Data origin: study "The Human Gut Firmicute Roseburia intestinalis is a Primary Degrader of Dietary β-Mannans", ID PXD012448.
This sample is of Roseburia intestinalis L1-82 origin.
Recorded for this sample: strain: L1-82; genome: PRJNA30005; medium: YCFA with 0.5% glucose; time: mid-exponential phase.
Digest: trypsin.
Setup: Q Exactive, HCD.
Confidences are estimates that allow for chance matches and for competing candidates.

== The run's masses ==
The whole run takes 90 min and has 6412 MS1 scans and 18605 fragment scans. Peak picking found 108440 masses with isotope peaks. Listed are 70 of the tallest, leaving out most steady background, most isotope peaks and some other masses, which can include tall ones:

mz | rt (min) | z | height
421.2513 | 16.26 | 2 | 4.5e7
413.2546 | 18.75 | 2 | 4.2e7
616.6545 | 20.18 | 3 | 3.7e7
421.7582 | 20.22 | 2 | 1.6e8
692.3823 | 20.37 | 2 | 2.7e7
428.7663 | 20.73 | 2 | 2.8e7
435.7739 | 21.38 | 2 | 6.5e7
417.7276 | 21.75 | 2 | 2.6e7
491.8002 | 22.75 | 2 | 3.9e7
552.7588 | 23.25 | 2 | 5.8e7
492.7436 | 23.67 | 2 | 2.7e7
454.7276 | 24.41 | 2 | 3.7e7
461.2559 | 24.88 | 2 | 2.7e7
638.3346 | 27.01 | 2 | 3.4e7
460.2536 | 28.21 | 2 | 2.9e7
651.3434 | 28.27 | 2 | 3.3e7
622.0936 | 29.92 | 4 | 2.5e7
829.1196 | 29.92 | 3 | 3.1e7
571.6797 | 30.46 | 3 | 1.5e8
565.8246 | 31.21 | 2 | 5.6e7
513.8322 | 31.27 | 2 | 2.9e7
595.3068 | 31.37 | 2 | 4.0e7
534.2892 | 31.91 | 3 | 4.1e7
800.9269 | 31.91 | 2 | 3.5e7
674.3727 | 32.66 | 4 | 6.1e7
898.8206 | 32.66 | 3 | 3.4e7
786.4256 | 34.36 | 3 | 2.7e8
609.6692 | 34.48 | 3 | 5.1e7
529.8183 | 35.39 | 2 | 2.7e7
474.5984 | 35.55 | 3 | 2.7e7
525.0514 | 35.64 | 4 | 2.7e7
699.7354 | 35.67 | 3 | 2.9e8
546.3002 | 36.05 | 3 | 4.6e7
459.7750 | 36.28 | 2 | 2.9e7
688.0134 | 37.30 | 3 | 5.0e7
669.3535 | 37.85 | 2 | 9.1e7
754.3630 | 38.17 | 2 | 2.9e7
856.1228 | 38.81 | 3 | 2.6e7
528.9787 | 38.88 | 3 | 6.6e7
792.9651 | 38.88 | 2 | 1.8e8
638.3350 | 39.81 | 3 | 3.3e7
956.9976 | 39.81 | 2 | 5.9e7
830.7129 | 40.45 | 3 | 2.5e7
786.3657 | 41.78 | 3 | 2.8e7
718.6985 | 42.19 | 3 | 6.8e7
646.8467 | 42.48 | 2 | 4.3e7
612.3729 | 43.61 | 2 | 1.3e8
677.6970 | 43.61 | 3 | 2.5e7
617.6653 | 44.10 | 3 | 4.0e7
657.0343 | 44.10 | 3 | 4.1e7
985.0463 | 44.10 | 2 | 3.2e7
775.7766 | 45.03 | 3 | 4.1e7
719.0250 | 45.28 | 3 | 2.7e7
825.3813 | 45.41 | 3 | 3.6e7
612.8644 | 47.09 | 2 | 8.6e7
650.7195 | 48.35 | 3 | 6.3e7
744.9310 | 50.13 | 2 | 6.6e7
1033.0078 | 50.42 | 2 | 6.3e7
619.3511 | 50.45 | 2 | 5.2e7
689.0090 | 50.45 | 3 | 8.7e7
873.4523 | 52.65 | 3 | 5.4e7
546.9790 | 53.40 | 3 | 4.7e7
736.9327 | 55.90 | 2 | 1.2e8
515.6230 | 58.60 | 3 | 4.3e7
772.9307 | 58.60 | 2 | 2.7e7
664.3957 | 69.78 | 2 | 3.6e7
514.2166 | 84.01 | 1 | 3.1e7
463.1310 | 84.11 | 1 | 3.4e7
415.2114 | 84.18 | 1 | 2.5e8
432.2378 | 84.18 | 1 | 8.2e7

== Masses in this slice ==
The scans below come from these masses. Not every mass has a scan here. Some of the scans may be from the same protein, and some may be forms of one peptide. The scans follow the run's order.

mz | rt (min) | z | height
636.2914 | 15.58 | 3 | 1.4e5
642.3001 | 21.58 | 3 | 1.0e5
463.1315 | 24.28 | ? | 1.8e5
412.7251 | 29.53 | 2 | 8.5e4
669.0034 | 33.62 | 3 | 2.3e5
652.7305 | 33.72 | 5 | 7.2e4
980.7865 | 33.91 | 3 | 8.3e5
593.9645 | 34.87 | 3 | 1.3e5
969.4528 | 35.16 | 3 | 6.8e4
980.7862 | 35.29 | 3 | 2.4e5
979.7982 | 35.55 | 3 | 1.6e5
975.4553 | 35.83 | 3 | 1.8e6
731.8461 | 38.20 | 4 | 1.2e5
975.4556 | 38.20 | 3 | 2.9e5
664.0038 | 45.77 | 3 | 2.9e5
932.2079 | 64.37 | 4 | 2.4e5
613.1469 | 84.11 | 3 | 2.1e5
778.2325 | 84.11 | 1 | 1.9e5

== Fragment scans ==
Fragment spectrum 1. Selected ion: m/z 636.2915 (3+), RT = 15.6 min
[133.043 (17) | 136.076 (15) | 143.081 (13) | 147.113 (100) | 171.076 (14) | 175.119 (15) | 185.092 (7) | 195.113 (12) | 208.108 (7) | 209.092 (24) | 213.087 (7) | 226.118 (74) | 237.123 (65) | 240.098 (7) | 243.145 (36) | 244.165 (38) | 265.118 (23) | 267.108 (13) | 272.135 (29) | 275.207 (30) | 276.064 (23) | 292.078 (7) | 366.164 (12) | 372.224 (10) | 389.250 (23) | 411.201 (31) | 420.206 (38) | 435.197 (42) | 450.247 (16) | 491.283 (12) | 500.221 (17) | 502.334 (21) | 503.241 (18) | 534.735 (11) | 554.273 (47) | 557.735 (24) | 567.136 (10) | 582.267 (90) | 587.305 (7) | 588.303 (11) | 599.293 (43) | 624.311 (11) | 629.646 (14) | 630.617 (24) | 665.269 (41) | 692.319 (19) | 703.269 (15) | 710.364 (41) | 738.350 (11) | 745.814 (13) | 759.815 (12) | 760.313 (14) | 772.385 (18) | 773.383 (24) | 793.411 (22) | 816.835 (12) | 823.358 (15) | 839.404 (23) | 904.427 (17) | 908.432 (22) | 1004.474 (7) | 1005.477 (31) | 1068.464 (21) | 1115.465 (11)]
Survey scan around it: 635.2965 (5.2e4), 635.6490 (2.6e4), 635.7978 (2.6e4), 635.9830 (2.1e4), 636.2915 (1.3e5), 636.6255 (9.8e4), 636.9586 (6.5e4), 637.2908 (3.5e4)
Peak identities: 147.113 is y1, 244.165 is y2, 624.311 is y5, 738.350 is y6, 760.313 is y13-17^2+, 240.098 is b2-18, 692.319 is b6-18, 823.358 is b7-18, 630.617 is precursor-17^3+
Leading candidate: EQLMHAMQEANNEHPK, uncertain, 60%
From: Chemotaxis phosphatase CheX-like domain-containing protein (RIL182_02084, C7GDG5), if the peptide is right

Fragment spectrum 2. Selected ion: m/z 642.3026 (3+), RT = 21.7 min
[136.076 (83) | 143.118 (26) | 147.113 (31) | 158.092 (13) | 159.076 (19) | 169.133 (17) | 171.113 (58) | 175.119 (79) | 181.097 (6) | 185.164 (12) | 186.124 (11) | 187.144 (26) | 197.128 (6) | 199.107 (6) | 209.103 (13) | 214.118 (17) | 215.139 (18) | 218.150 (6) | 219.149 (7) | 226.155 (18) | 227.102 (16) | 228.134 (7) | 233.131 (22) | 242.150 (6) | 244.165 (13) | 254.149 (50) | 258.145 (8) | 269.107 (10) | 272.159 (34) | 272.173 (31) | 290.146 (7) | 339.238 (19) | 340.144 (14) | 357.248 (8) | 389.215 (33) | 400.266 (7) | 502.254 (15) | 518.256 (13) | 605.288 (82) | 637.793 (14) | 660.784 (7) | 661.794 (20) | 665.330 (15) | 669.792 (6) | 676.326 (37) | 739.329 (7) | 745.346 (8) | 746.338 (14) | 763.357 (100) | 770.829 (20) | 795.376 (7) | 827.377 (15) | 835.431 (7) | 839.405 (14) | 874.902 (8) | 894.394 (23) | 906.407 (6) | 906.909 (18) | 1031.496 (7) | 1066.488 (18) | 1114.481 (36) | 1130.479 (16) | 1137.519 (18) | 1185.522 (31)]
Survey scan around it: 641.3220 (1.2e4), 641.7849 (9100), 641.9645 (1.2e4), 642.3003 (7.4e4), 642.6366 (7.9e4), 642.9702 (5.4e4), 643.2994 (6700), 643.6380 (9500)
Peak identities: 175.119 is y1, 290.146 is y2, 389.215 is y3, 518.256 is y4, 605.288 is y5, 676.326 is y6, 763.357 is y7, 894.394 is y8, 1114.481 is y10, 1185.522 is y11, 661.794 is y12^2+, 770.829 is y14^2+, 827.377 is y15^2+, 906.407 is y17^2+, 171.113 is b2, 272.159 is b3, 1031.496 is b10, 158.092 is y1-17, 745.346 is y7-18, 746.338 is y7-17, 795.376 is y15-64^2+, 254.149 is b3-18, 143.118 is a2, 244.165 is a3, 159.076 is internal-GT, 187.144 is internal-TL-28, 197.128 is internal-TL-18, 209.103 is internal-HA, 215.139 is internal-TL, 136.076 is imm Y
Leading candidate: LGTLAM(+15.99)HAGYMSASEVDR, secure, 99%
From: Chemotaxis phosphatase CheX-like domain-containing protein (RIL182_02084, C7GDG5)

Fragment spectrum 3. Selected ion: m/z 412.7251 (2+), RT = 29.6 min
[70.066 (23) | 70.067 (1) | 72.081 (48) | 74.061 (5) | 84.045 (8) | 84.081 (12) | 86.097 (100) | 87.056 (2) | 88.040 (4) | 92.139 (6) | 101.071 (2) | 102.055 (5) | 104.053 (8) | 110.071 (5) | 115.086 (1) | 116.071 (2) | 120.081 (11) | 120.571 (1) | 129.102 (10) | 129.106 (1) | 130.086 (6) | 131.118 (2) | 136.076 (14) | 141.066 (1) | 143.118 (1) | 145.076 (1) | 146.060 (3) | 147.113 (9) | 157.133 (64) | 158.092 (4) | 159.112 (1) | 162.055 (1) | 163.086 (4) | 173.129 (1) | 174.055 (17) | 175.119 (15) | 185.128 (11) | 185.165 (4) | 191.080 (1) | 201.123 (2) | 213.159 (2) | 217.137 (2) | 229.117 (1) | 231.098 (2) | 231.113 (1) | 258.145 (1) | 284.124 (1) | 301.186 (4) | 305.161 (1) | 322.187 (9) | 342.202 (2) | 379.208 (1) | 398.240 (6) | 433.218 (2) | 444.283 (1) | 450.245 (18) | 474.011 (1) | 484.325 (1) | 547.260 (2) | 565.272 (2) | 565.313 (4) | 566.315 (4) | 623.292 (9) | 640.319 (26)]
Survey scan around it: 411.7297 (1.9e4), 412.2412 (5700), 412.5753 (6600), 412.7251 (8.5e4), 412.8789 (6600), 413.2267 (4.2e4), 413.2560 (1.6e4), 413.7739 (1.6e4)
Peak identities: no ion series assigned
Leading candidate: no reliable match

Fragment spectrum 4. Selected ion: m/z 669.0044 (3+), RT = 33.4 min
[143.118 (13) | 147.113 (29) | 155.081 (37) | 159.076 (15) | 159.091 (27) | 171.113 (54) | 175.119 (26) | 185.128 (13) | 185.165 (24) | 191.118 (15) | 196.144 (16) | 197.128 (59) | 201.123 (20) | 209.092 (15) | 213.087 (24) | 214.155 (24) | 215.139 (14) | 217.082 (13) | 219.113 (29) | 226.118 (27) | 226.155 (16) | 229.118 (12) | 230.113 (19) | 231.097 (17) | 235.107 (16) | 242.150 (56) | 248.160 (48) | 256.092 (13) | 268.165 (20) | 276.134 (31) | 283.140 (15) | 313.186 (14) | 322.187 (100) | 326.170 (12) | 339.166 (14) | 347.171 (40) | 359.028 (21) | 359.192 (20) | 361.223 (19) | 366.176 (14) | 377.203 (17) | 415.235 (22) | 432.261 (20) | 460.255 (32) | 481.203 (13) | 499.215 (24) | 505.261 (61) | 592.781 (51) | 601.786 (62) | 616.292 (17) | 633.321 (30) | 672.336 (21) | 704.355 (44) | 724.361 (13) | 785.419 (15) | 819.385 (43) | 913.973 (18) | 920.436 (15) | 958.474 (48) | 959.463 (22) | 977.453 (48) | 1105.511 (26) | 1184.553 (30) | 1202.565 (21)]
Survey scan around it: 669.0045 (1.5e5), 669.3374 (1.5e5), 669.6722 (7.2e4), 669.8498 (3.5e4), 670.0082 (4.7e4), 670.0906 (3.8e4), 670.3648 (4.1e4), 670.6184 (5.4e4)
Peak identities: no ion series assigned
Leading candidate: no confident match

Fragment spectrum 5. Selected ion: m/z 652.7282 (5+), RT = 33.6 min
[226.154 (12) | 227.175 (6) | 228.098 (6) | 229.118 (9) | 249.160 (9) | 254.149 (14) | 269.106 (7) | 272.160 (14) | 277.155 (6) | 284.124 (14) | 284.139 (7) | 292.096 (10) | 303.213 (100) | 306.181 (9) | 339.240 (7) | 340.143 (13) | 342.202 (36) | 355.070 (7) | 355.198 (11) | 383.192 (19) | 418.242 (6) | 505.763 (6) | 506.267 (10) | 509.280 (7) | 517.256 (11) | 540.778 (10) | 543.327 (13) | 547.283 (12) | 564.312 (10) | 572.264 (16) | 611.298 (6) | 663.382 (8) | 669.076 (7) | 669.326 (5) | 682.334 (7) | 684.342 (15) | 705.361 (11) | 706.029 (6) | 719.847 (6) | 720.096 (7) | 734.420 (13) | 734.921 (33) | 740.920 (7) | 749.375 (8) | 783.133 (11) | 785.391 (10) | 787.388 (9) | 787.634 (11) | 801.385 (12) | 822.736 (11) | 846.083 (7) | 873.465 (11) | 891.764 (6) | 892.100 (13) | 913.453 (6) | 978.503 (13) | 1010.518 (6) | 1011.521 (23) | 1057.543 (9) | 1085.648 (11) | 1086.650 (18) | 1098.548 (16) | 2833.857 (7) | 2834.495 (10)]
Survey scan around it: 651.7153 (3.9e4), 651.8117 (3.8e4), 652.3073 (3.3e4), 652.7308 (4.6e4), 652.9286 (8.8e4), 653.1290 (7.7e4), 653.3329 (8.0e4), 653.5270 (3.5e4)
Peak identities: 303.213 is y2, 418.242 is y3, 547.283 is y4, 684.342 is y5, 785.391 is y6, 913.453 is y7, 509.280 is y12^3+, 978.503 is y16^2+, 1057.543 is y18^2+, 705.361 is y18^3+, 846.083 is y22^3+, 891.764 is y23^3+, 272.160 is b3, 254.149 is b3-18, 801.385 is b16-18^2+, 340.143 is internal-AMH, 892.100 is y23^3+ iso1
Leading candidate: LGTLAMHAGYMSASEVDRVIIMQTHEDKR, probable, 90%
From: Chemotaxis phosphatase CheX-like domain-containing protein (RIL182_02084, C7GDG5)

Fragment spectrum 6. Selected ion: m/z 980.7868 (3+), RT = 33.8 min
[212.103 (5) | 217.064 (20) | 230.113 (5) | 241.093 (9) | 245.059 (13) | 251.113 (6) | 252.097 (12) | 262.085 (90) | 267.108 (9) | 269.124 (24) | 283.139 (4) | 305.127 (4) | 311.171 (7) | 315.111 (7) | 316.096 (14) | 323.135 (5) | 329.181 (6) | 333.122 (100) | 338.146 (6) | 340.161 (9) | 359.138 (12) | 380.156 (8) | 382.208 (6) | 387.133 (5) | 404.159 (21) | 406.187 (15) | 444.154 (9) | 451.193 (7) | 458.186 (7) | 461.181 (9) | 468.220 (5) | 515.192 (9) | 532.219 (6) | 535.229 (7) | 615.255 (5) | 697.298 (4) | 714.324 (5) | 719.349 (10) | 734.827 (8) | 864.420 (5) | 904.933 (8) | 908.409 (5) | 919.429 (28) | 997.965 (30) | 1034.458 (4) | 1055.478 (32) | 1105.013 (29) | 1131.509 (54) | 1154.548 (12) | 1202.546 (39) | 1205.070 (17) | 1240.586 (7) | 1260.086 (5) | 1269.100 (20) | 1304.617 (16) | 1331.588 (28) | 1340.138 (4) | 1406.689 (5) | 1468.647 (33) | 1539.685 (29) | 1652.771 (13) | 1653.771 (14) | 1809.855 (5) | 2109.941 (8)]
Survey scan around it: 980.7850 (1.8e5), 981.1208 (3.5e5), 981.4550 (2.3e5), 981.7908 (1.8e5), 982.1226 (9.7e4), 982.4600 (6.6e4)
Peak identities: 406.187 is y3, 535.229 is y4, 719.349 is y6, 919.429 is y8, 1034.458 is y9, 1131.509 is y10, 1202.546 is y11, 1331.588 is y12, 1468.647 is y13, 734.827 is y13^2+, 1539.685 is y14, 1652.771 is y15, 904.933 is y17^2+, 997.965 is y19^2+, 2109.941 is y20, 1055.478 is y20^2+, 1105.013 is y21^2+, 1154.548 is y22^2+, 1205.070 is y23^2+, 1240.586 is y24^2+, 1269.100 is y25^2+, 1304.617 is y26^2+, 1340.138 is y27^2+, 262.085 is b2, 333.122 is b3, 404.159 is b4, 461.181 is b5, 532.219 is b6, 1809.855 is b19, 1260.086 is y25-18^2+, 245.059 is b2-17, 269.124 is b3-64, 315.111 is b3-18, 316.096 is b3-17, 340.161 is b4-64, 387.133 is b4-17, 444.154 is b5-17, 468.220 is b6-64, 515.192 is b6-17, 615.255 is b7-18, 714.324 is b8-18, 305.127 is a3, 212.103 is internal-GAT-18, 230.113 is internal-GAT, 267.108 is internal-HE, 329.181 is internal-GATV, 338.146 is internal-AHE, 1653.771 is y15 iso1
Leading candidate: M(+15.99)NAAGATVVN(+0.98)GEGVIAHEAPDAEALEAC(+57.02)R, secure, 98%
From: Flavodoxin (ROSINTL182_08617, C7GFB2)

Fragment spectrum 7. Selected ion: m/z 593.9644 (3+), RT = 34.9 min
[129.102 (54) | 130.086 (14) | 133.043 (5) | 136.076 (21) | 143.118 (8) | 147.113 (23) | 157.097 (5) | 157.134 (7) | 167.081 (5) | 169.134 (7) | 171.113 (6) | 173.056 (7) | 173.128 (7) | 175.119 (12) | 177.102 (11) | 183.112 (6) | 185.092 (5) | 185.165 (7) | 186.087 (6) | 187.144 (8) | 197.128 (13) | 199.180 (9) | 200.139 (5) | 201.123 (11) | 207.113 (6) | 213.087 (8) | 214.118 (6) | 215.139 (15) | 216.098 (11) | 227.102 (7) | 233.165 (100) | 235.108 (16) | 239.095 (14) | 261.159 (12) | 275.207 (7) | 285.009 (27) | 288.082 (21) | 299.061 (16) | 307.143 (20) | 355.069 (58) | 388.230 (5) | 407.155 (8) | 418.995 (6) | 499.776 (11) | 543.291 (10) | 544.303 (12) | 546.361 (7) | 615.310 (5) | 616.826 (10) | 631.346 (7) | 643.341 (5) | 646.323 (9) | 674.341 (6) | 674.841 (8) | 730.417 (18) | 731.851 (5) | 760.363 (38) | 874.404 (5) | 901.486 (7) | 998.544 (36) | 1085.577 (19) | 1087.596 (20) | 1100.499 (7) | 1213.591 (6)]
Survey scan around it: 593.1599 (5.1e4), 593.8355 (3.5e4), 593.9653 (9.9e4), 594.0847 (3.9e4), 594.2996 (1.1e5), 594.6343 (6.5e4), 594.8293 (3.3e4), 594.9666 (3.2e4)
Peak identities: 147.113 is y1, 307.143 is y2, 646.323 is y5, 901.486 is y7, 998.544 is y8, 499.776 is y8^2+, 1085.577 is y9, 543.291 is y9^2+, 616.826 is y10^2+, 674.341 is y11^2+, 731.851 is y12^2+, 760.363 is y13^2+, 261.159 is b2, 129.102 is y1-18, 130.086 is y1-17, 1213.591 is b11-18, 233.165 is a2, 288.082 is internal-GDD, 133.043 is imm C(cam), 674.841 is y11^2+ iso1
Leading candidate: FIGDDFSPVRPELC(+57.02)K, secure, 99%
From: Chemotaxis phosphatase CheX-like domain-containing protein (RIL182_02084, C7GDG5)

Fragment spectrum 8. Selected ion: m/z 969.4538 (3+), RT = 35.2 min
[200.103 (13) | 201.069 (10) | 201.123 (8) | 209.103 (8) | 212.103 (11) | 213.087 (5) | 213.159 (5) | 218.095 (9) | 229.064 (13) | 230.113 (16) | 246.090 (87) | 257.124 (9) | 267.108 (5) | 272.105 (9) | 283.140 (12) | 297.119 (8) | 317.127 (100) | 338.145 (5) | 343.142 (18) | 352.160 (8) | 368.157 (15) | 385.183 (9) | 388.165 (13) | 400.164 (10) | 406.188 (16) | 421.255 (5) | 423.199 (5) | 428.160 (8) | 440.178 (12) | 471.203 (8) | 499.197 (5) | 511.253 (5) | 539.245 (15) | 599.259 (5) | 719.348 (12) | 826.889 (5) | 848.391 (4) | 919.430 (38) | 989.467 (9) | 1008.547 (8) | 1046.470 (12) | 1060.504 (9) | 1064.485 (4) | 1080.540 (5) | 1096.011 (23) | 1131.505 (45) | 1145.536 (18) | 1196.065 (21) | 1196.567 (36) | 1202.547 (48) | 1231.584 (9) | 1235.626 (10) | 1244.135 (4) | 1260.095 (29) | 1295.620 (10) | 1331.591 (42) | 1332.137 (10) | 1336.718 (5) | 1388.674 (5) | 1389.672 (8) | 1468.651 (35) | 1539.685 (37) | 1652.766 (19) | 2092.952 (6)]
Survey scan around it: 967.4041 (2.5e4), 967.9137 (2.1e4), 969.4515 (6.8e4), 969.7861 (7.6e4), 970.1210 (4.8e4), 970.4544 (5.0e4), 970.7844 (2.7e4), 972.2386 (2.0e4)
Relative to scan 6, this peptide measures about 34.00 Da lighter. Recurring here: that scan's y6, y8, y10, y11, y12, y13, y14 and y15.
Peak identities: 406.188 is y3, 719.348 is y6, 848.391 is y7, 919.430 is y8, 1131.505 is y10, 1202.547 is y11, 1331.591 is y12, 1468.651 is y13, 1539.685 is y14, 1652.766 is y15, 826.889 is y15^2+, 1046.470 is y20^2+, 1096.011 is y21^2+, 1145.536 is y22^2+, 1196.065 is y23^2+, 1231.584 is y24^2+, 1260.095 is y25^2+, 1295.620 is y26^2+, 246.090 is b2, 317.127 is b3, 388.165 is b4, 229.064 is b2-17, 428.160 is b5-17, 499.197 is b6-17, 599.259 is b7-18, 218.095 is a2, 200.103 is internal-AAG, 201.123 is internal-TV, 209.103 is internal-AH, 212.103 is internal-GAT-18, 213.087 is internal-PD, 213.159 is internal-VI, 230.113 is internal-GAT, 257.124 is internal-NAA, 267.108 is internal-HE, 338.145 is internal-AHE, 421.255 is internal-VIAH, 1196.567 is y23^2+ iso1
Leading candidate: MNAAGATVVN(-17.03)GEGVIAHEAPDAEALEAC(+57.02)R, uncertain, 60%
From: Flavodoxin (ROSINTL182_08617, C7GFB2), if the peptide is right

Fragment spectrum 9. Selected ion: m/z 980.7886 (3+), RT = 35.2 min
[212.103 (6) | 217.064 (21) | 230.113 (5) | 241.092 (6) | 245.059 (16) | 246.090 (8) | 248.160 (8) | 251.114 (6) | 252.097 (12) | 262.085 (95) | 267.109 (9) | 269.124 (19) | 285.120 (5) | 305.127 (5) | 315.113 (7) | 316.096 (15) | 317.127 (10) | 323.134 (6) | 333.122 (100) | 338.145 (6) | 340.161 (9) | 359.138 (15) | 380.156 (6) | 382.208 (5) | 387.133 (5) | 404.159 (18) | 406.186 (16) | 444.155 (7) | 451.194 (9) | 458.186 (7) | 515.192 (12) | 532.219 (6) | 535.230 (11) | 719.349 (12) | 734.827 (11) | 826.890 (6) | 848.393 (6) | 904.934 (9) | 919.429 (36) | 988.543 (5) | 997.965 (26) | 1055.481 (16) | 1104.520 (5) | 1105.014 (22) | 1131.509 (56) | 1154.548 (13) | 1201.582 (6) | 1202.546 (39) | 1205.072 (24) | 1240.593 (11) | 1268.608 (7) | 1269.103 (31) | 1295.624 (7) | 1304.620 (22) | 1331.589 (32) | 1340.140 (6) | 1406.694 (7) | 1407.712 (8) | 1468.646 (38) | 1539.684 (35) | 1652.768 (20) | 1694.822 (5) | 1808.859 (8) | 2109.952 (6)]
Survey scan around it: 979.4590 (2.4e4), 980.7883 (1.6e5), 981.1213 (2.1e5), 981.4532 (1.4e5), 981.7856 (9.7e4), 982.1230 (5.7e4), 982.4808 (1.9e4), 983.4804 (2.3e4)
Same precursor as scan 6. Recurring here: scan 6's y20^2+, y21^2+, y22^2+, y23^2+, y24^2+, y25^2+, y26^2+ and y27^2+.
Peak identities: 406.186 is y3, 535.230 is y4, 719.349 is y6, 848.393 is y7, 919.429 is y8, 1131.509 is y10, 1202.546 is y11, 1331.589 is y12, 1468.646 is y13, 734.827 is y13^2+, 1539.684 is y14, 1652.768 is y15, 826.890 is y15^2+, 1808.859 is y17, 904.934 is y17^2+, 997.965 is y19^2+, 2109.952 is y20, 1055.481 is y20^2+, 1105.014 is y21^2+, 1154.548 is y22^2+, 1205.072 is y23^2+, 1240.593 is y24^2+, 1269.103 is y25^2+, 1304.620 is y26^2+, 1340.140 is y27^2+, 262.085 is b2, 333.122 is b3, 404.159 is b4, 532.219 is b6, 1295.624 is y26-18^2+, 245.059 is b2-17, 269.124 is b3-64, 315.113 is b3-18, 316.096 is b3-17, 340.161 is b4-64, 387.133 is b4-17, 444.155 is b5-17, 515.192 is b6-17, 305.127 is a3, 212.103 is internal-GAT-18, 230.113 is internal-GAT, 267.109 is internal-HE, 338.145 is internal-AHE
Leading candidate: M(+15.99)NAAGATVVN(+0.98)GEGVIAHEAPDAEALEAC(+57.02)R, secure, 98%
From: Flavodoxin (ROSINTL182_08617, C7GFB2)

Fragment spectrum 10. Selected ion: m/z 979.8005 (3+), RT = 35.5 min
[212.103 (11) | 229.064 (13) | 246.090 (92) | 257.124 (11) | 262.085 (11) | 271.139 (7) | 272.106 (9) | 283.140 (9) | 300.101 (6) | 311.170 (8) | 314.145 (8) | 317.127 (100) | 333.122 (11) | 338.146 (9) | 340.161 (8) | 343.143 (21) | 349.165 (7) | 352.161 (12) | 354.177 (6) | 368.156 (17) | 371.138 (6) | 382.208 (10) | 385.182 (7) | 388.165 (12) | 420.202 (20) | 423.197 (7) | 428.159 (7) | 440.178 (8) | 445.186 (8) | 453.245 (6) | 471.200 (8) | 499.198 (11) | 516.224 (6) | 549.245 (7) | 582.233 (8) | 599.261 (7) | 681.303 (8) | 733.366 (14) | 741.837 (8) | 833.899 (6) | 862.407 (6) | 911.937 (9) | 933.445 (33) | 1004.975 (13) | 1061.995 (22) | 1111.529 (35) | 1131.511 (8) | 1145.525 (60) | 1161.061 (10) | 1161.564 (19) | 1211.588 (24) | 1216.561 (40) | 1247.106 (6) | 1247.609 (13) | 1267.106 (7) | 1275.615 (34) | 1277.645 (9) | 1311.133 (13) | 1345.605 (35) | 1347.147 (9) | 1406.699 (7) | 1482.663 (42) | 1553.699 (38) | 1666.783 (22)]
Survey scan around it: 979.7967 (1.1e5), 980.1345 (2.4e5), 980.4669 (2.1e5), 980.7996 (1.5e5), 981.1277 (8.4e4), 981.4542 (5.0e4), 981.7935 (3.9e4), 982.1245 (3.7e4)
Peak identities: 349.165 is y2, 420.202 is y3, 549.245 is y4, 733.366 is y6, 862.407 is y7, 933.445 is y8, 1145.525 is y10, 1216.561 is y11, 1345.605 is y12, 1482.663 is y13, 741.837 is y13^2+, 1553.699 is y14, 1666.783 is y15, 833.899 is y15^2+, 911.937 is y17^2+, 1004.975 is y19^2+, 1061.995 is y20^2+, 1111.529 is y21^2+, 1161.061 is y22^2+, 1211.588 is y23^2+, 1247.106 is y24^2+, 1275.615 is y25^2+, 1311.133 is y26^2+, 246.090 is b2, 317.127 is b3, 388.165 is b4, 445.186 is b5, 516.224 is b6, 423.197 is y7-17^2+, 1267.106 is y25-17^2+, 229.064 is b2-17, 300.101 is b3-17, 371.138 is b4-17, 428.159 is b5-17, 499.198 is b6-17, 599.261 is b7-18, 257.124 is internal-NAA, 271.139 is internal-VNG, 314.145 is internal-NAAG, 338.146 is internal-AHE, 1161.564 is y22^2+ iso1, 1247.609 is y24^2+ iso1
Leading candidate: MNAAGATVVNGEGVIAHEAPDAEALEAC(+57.02)R(+14.02), probable, 90%
From: Flavodoxin (ROSINTL182_08617, C7GFB2)

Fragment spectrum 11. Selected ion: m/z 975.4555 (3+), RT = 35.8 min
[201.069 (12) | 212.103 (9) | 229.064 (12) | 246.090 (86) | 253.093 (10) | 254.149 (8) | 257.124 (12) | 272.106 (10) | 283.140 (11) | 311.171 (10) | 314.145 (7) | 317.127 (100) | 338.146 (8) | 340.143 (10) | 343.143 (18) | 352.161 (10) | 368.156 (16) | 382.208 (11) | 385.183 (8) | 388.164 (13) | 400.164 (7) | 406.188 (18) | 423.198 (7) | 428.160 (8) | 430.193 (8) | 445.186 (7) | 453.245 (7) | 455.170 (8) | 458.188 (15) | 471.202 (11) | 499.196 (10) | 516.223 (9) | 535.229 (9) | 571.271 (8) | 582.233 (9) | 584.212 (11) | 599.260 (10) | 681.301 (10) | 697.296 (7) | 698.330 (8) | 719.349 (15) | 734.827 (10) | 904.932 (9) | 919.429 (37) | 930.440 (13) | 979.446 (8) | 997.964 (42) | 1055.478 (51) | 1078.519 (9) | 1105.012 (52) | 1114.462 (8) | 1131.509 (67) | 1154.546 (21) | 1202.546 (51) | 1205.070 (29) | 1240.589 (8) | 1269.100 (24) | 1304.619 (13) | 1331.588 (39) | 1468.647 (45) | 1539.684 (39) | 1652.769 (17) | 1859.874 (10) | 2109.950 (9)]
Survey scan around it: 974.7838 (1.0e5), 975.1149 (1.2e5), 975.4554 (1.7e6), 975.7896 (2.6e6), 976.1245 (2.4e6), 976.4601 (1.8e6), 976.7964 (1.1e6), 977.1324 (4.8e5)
Against scan 6, the neutral mass is about 15.99 Da lighter. The peaks in common include scan 6's y20, y20^2+, y21^2+, y22^2+, y23^2+, y24^2+, y25^2+ and y26^2+. Shifted by that mass: that scan's b2 to 246.090, b3 to 317.127, b4 to 388.164, b5 to 445.186, b6 to 516.223.
Peak identities: 406.188 is y3, 535.229 is y4, 719.349 is y6, 919.429 is y8, 1131.509 is y10, 1202.546 is y11, 1331.588 is y12, 1468.647 is y13, 734.827 is y13^2+, 1539.684 is y14, 1652.769 is y15, 904.932 is y17^2+, 997.964 is y19^2+, 2109.950 is y20, 1055.478 is y20^2+, 1105.012 is y21^2+, 1154.546 is y22^2+, 1205.070 is y23^2+, 1240.589 is y24^2+, 1269.100 is y25^2+, 1304.619 is y26^2+, 246.090 is b2, 317.127 is b3, 388.164 is b4, 445.186 is b5, 516.223 is b6, 930.440 is b10, 229.064 is b2-17, 428.160 is b5-17, 499.196 is b6-17, 599.260 is b7-18, 698.330 is b8-18, 257.124 is internal-NAA, 314.145 is internal-NAAG, 338.146 is internal-AHE
Leading candidate: MNAAGATVVN(+0.98)GEGVIAHEAPDAEALEAC(+57.02)R, secure, 99%
From: Flavodoxin (ROSINTL182_08617, C7GFB2)

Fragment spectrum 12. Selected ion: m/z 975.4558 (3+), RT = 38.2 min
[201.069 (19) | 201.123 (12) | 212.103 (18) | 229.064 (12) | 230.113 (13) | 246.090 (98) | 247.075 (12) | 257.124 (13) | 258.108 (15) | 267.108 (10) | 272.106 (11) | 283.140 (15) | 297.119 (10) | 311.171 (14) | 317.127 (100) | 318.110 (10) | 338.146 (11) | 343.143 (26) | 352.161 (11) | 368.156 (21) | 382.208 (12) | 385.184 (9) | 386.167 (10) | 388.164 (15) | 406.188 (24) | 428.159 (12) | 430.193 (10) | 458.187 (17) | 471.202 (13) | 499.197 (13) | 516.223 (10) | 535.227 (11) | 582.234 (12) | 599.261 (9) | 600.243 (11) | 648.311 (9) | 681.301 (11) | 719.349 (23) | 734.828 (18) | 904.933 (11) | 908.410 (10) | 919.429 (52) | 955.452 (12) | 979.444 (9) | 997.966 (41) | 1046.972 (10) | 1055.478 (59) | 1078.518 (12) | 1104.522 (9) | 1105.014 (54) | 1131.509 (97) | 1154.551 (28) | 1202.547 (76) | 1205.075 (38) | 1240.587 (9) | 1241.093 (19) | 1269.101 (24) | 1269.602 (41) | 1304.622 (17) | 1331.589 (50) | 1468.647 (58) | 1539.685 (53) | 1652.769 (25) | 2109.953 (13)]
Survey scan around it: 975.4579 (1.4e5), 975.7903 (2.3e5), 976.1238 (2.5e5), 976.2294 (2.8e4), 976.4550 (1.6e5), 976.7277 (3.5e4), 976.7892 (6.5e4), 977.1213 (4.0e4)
The same precursor as scan 11, but 2 min later. Recurring here: that scan's y20, y20^2+, y21^2+, y22^2+, y23^2+, y24^2+, y25^2+ and y26^2+.
Peak identities: 406.188 is y3, 535.227 is y4, 648.311 is y5, 719.349 is y6, 919.429 is y8, 1131.509 is y10, 1202.547 is y11, 1331.589 is y12, 1468.647 is y13, 734.828 is y13^2+, 1539.685 is y14, 1652.769 is y15, 904.933 is y17^2+, 997.966 is y19^2+, 2109.953 is y20, 1055.478 is y20^2+, 1105.014 is y21^2+, 1154.551 is y22^2+, 1205.075 is y23^2+, 1240.587 is y24^2+, 1269.101 is y25^2+, 1304.622 is y26^2+, 246.090 is b2, 317.127 is b3, 388.164 is b4, 516.223 is b6, 1046.972 is y20-17^2+, 229.064 is b2-17, 428.159 is b5-17, 499.197 is b6-17, 599.261 is b7-18, 600.243 is b7-17, 201.123 is internal-TV, 212.103 is internal-GAT-18, 230.113 is internal-GAT, 257.124 is internal-NAA, 267.108 is internal-HE, 338.146 is internal-AHE, 1241.093 is y24^2+ iso1, 1269.602 is y25^2+ iso1
Leading candidate: MNAAGATVVN(+0.98)GEGVIAHEAPDAEALEAC(+57.02)R, secure, 99%
From: Flavodoxin (ROSINTL182_08617, C7GFB2)

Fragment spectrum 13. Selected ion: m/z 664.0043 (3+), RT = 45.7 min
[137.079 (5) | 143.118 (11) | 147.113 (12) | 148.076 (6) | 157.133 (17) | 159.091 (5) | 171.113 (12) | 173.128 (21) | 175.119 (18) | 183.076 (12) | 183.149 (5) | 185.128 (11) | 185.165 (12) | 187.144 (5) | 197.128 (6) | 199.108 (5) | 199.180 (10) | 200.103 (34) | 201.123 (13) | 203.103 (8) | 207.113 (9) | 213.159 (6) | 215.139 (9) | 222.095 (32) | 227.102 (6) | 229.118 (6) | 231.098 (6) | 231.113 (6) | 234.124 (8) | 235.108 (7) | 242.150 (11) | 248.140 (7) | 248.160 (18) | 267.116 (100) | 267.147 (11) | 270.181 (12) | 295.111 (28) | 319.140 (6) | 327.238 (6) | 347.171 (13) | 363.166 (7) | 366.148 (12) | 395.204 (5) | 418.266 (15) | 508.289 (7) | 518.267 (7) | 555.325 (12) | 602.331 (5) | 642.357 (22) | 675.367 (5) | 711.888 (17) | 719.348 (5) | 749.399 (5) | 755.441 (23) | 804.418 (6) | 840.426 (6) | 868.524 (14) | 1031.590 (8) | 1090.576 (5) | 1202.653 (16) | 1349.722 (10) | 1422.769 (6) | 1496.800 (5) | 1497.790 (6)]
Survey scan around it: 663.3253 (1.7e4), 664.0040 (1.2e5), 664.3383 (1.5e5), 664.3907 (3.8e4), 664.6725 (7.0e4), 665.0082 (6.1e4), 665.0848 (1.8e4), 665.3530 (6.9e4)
Peak identities: 147.113 is y1, 248.160 is y2, 418.266 is y4, 555.325 is y5, 642.357 is y6, 755.441 is y7, 868.524 is y8, 1031.590 is y9, 1202.653 is y11, 1349.722 is y12, 675.367 is y12^2+, 1496.800 is y13, 295.111 is b2, 366.148 is b3, 201.123 is y4-17^2+, 804.418 is y14-17^2+, 267.116 is a2, 143.118 is internal-GI-28, 171.113 is internal-GI, 187.144 is internal-IT-28, 197.128 is internal-IT-18, 200.103 is internal-AQ, 207.113 is internal-YA-28, 215.139 is internal-IT, 235.108 is internal-YA, 319.140 is internal-FGN, 347.171 is internal-AQF, 363.166 is internal-YAQ, 395.204 is internal-LSHG
Leading candidate: MYAQFFGNYLLSHGITK, secure, 99%
From: Chemotaxis phosphatase CheX-like domain-containing protein (RIL182_02084, C7GDG5)

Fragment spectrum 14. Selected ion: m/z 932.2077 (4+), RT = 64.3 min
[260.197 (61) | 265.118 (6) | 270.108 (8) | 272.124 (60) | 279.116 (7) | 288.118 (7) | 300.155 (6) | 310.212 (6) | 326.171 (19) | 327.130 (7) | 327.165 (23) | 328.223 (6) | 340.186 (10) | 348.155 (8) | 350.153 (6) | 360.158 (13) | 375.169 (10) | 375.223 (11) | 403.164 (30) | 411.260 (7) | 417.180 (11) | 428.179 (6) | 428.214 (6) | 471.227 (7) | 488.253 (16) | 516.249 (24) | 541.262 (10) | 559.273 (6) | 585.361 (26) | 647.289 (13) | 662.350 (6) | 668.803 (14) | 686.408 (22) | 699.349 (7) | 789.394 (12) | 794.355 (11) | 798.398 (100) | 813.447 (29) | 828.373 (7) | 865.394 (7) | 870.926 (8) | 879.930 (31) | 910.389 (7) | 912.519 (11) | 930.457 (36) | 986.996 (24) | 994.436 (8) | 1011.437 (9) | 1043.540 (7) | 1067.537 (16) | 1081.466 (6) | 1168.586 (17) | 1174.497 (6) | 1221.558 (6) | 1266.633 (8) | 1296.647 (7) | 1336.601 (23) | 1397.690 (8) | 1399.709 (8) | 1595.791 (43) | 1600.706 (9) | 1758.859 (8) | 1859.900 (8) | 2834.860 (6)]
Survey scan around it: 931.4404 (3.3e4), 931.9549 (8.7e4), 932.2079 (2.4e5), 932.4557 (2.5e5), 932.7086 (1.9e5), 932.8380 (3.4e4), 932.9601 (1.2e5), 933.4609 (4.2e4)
Peak identities: no ion series assigned
Leading candidate: unassigned

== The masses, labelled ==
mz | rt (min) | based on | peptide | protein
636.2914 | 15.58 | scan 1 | EQLMHAMQEANNEHPK (uncertain) | Chemotaxis phosphatase CheX-like domain-containing protein (C7GDG5), if the peptide is right
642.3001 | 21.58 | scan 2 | LGTLAM(+15.99)HAGYMSASEVDR | Chemotaxis phosphatase CheX-like domain-containing protein (C7GDG5)
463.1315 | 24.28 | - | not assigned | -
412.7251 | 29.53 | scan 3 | not assigned | -
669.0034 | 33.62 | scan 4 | not assigned | -
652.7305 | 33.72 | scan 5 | LGTLAMHAGYMSASEVDRVIIMQTHEDKR | Chemotaxis phosphatase CheX-like domain-containing protein (C7GDG5)
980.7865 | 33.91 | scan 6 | M(+15.99)NAAGATVVN(+0.98)GEGVIAHEAPDAEALEAC(+57.02)R | Flavodoxin (C7GFB2)
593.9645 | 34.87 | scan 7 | FIGDDFSPVRPELC(+57.02)K | Chemotaxis phosphatase CheX-like domain-containing protein (C7GDG5)
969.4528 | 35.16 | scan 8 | MNAAGATVVN(-17.03)GEGVIAHEAPDAEALEAC(+57.02)R (uncertain) | Flavodoxin (C7GFB2), if the peptide is right
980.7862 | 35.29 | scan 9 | M(+15.99)NAAGATVVN(+0.98)GEGVIAHEAPDAEALEAC(+57.02)R | Flavodoxin (C7GFB2)
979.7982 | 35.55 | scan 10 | MNAAGATVVNGEGVIAHEAPDAEALEAC(+57.02)R(+14.02) | Flavodoxin (C7GFB2)
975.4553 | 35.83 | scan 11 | MNAAGATVVN(+0.98)GEGVIAHEAPDAEALEAC(+57.02)R | Flavodoxin (C7GFB2)
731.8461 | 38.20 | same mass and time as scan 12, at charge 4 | MNAAGATVVN(+0.98)GEGVIAHEAPDAEALEAC(+57.02)R | Flavodoxin (C7GFB2)
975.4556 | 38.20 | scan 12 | MNAAGATVVN(+0.98)GEGVIAHEAPDAEALEAC(+57.02)R | Flavodoxin (C7GFB2)
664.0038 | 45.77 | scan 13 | MYAQFFGNYLLSHGITK | Chemotaxis phosphatase CheX-like domain-containing protein (C7GDG5)
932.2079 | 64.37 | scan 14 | not assigned | -
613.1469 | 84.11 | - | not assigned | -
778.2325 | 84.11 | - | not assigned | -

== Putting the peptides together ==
- Scans 2, 5, 7 and 13: 4 peptides of Chemotaxis phosphatase CheX-like domain-containing protein (RIL182_02084, C7GDG5). These scans cover residues 1-17, 34-62 and 166-180 of its 297 residues. Scan 1 may belong here too.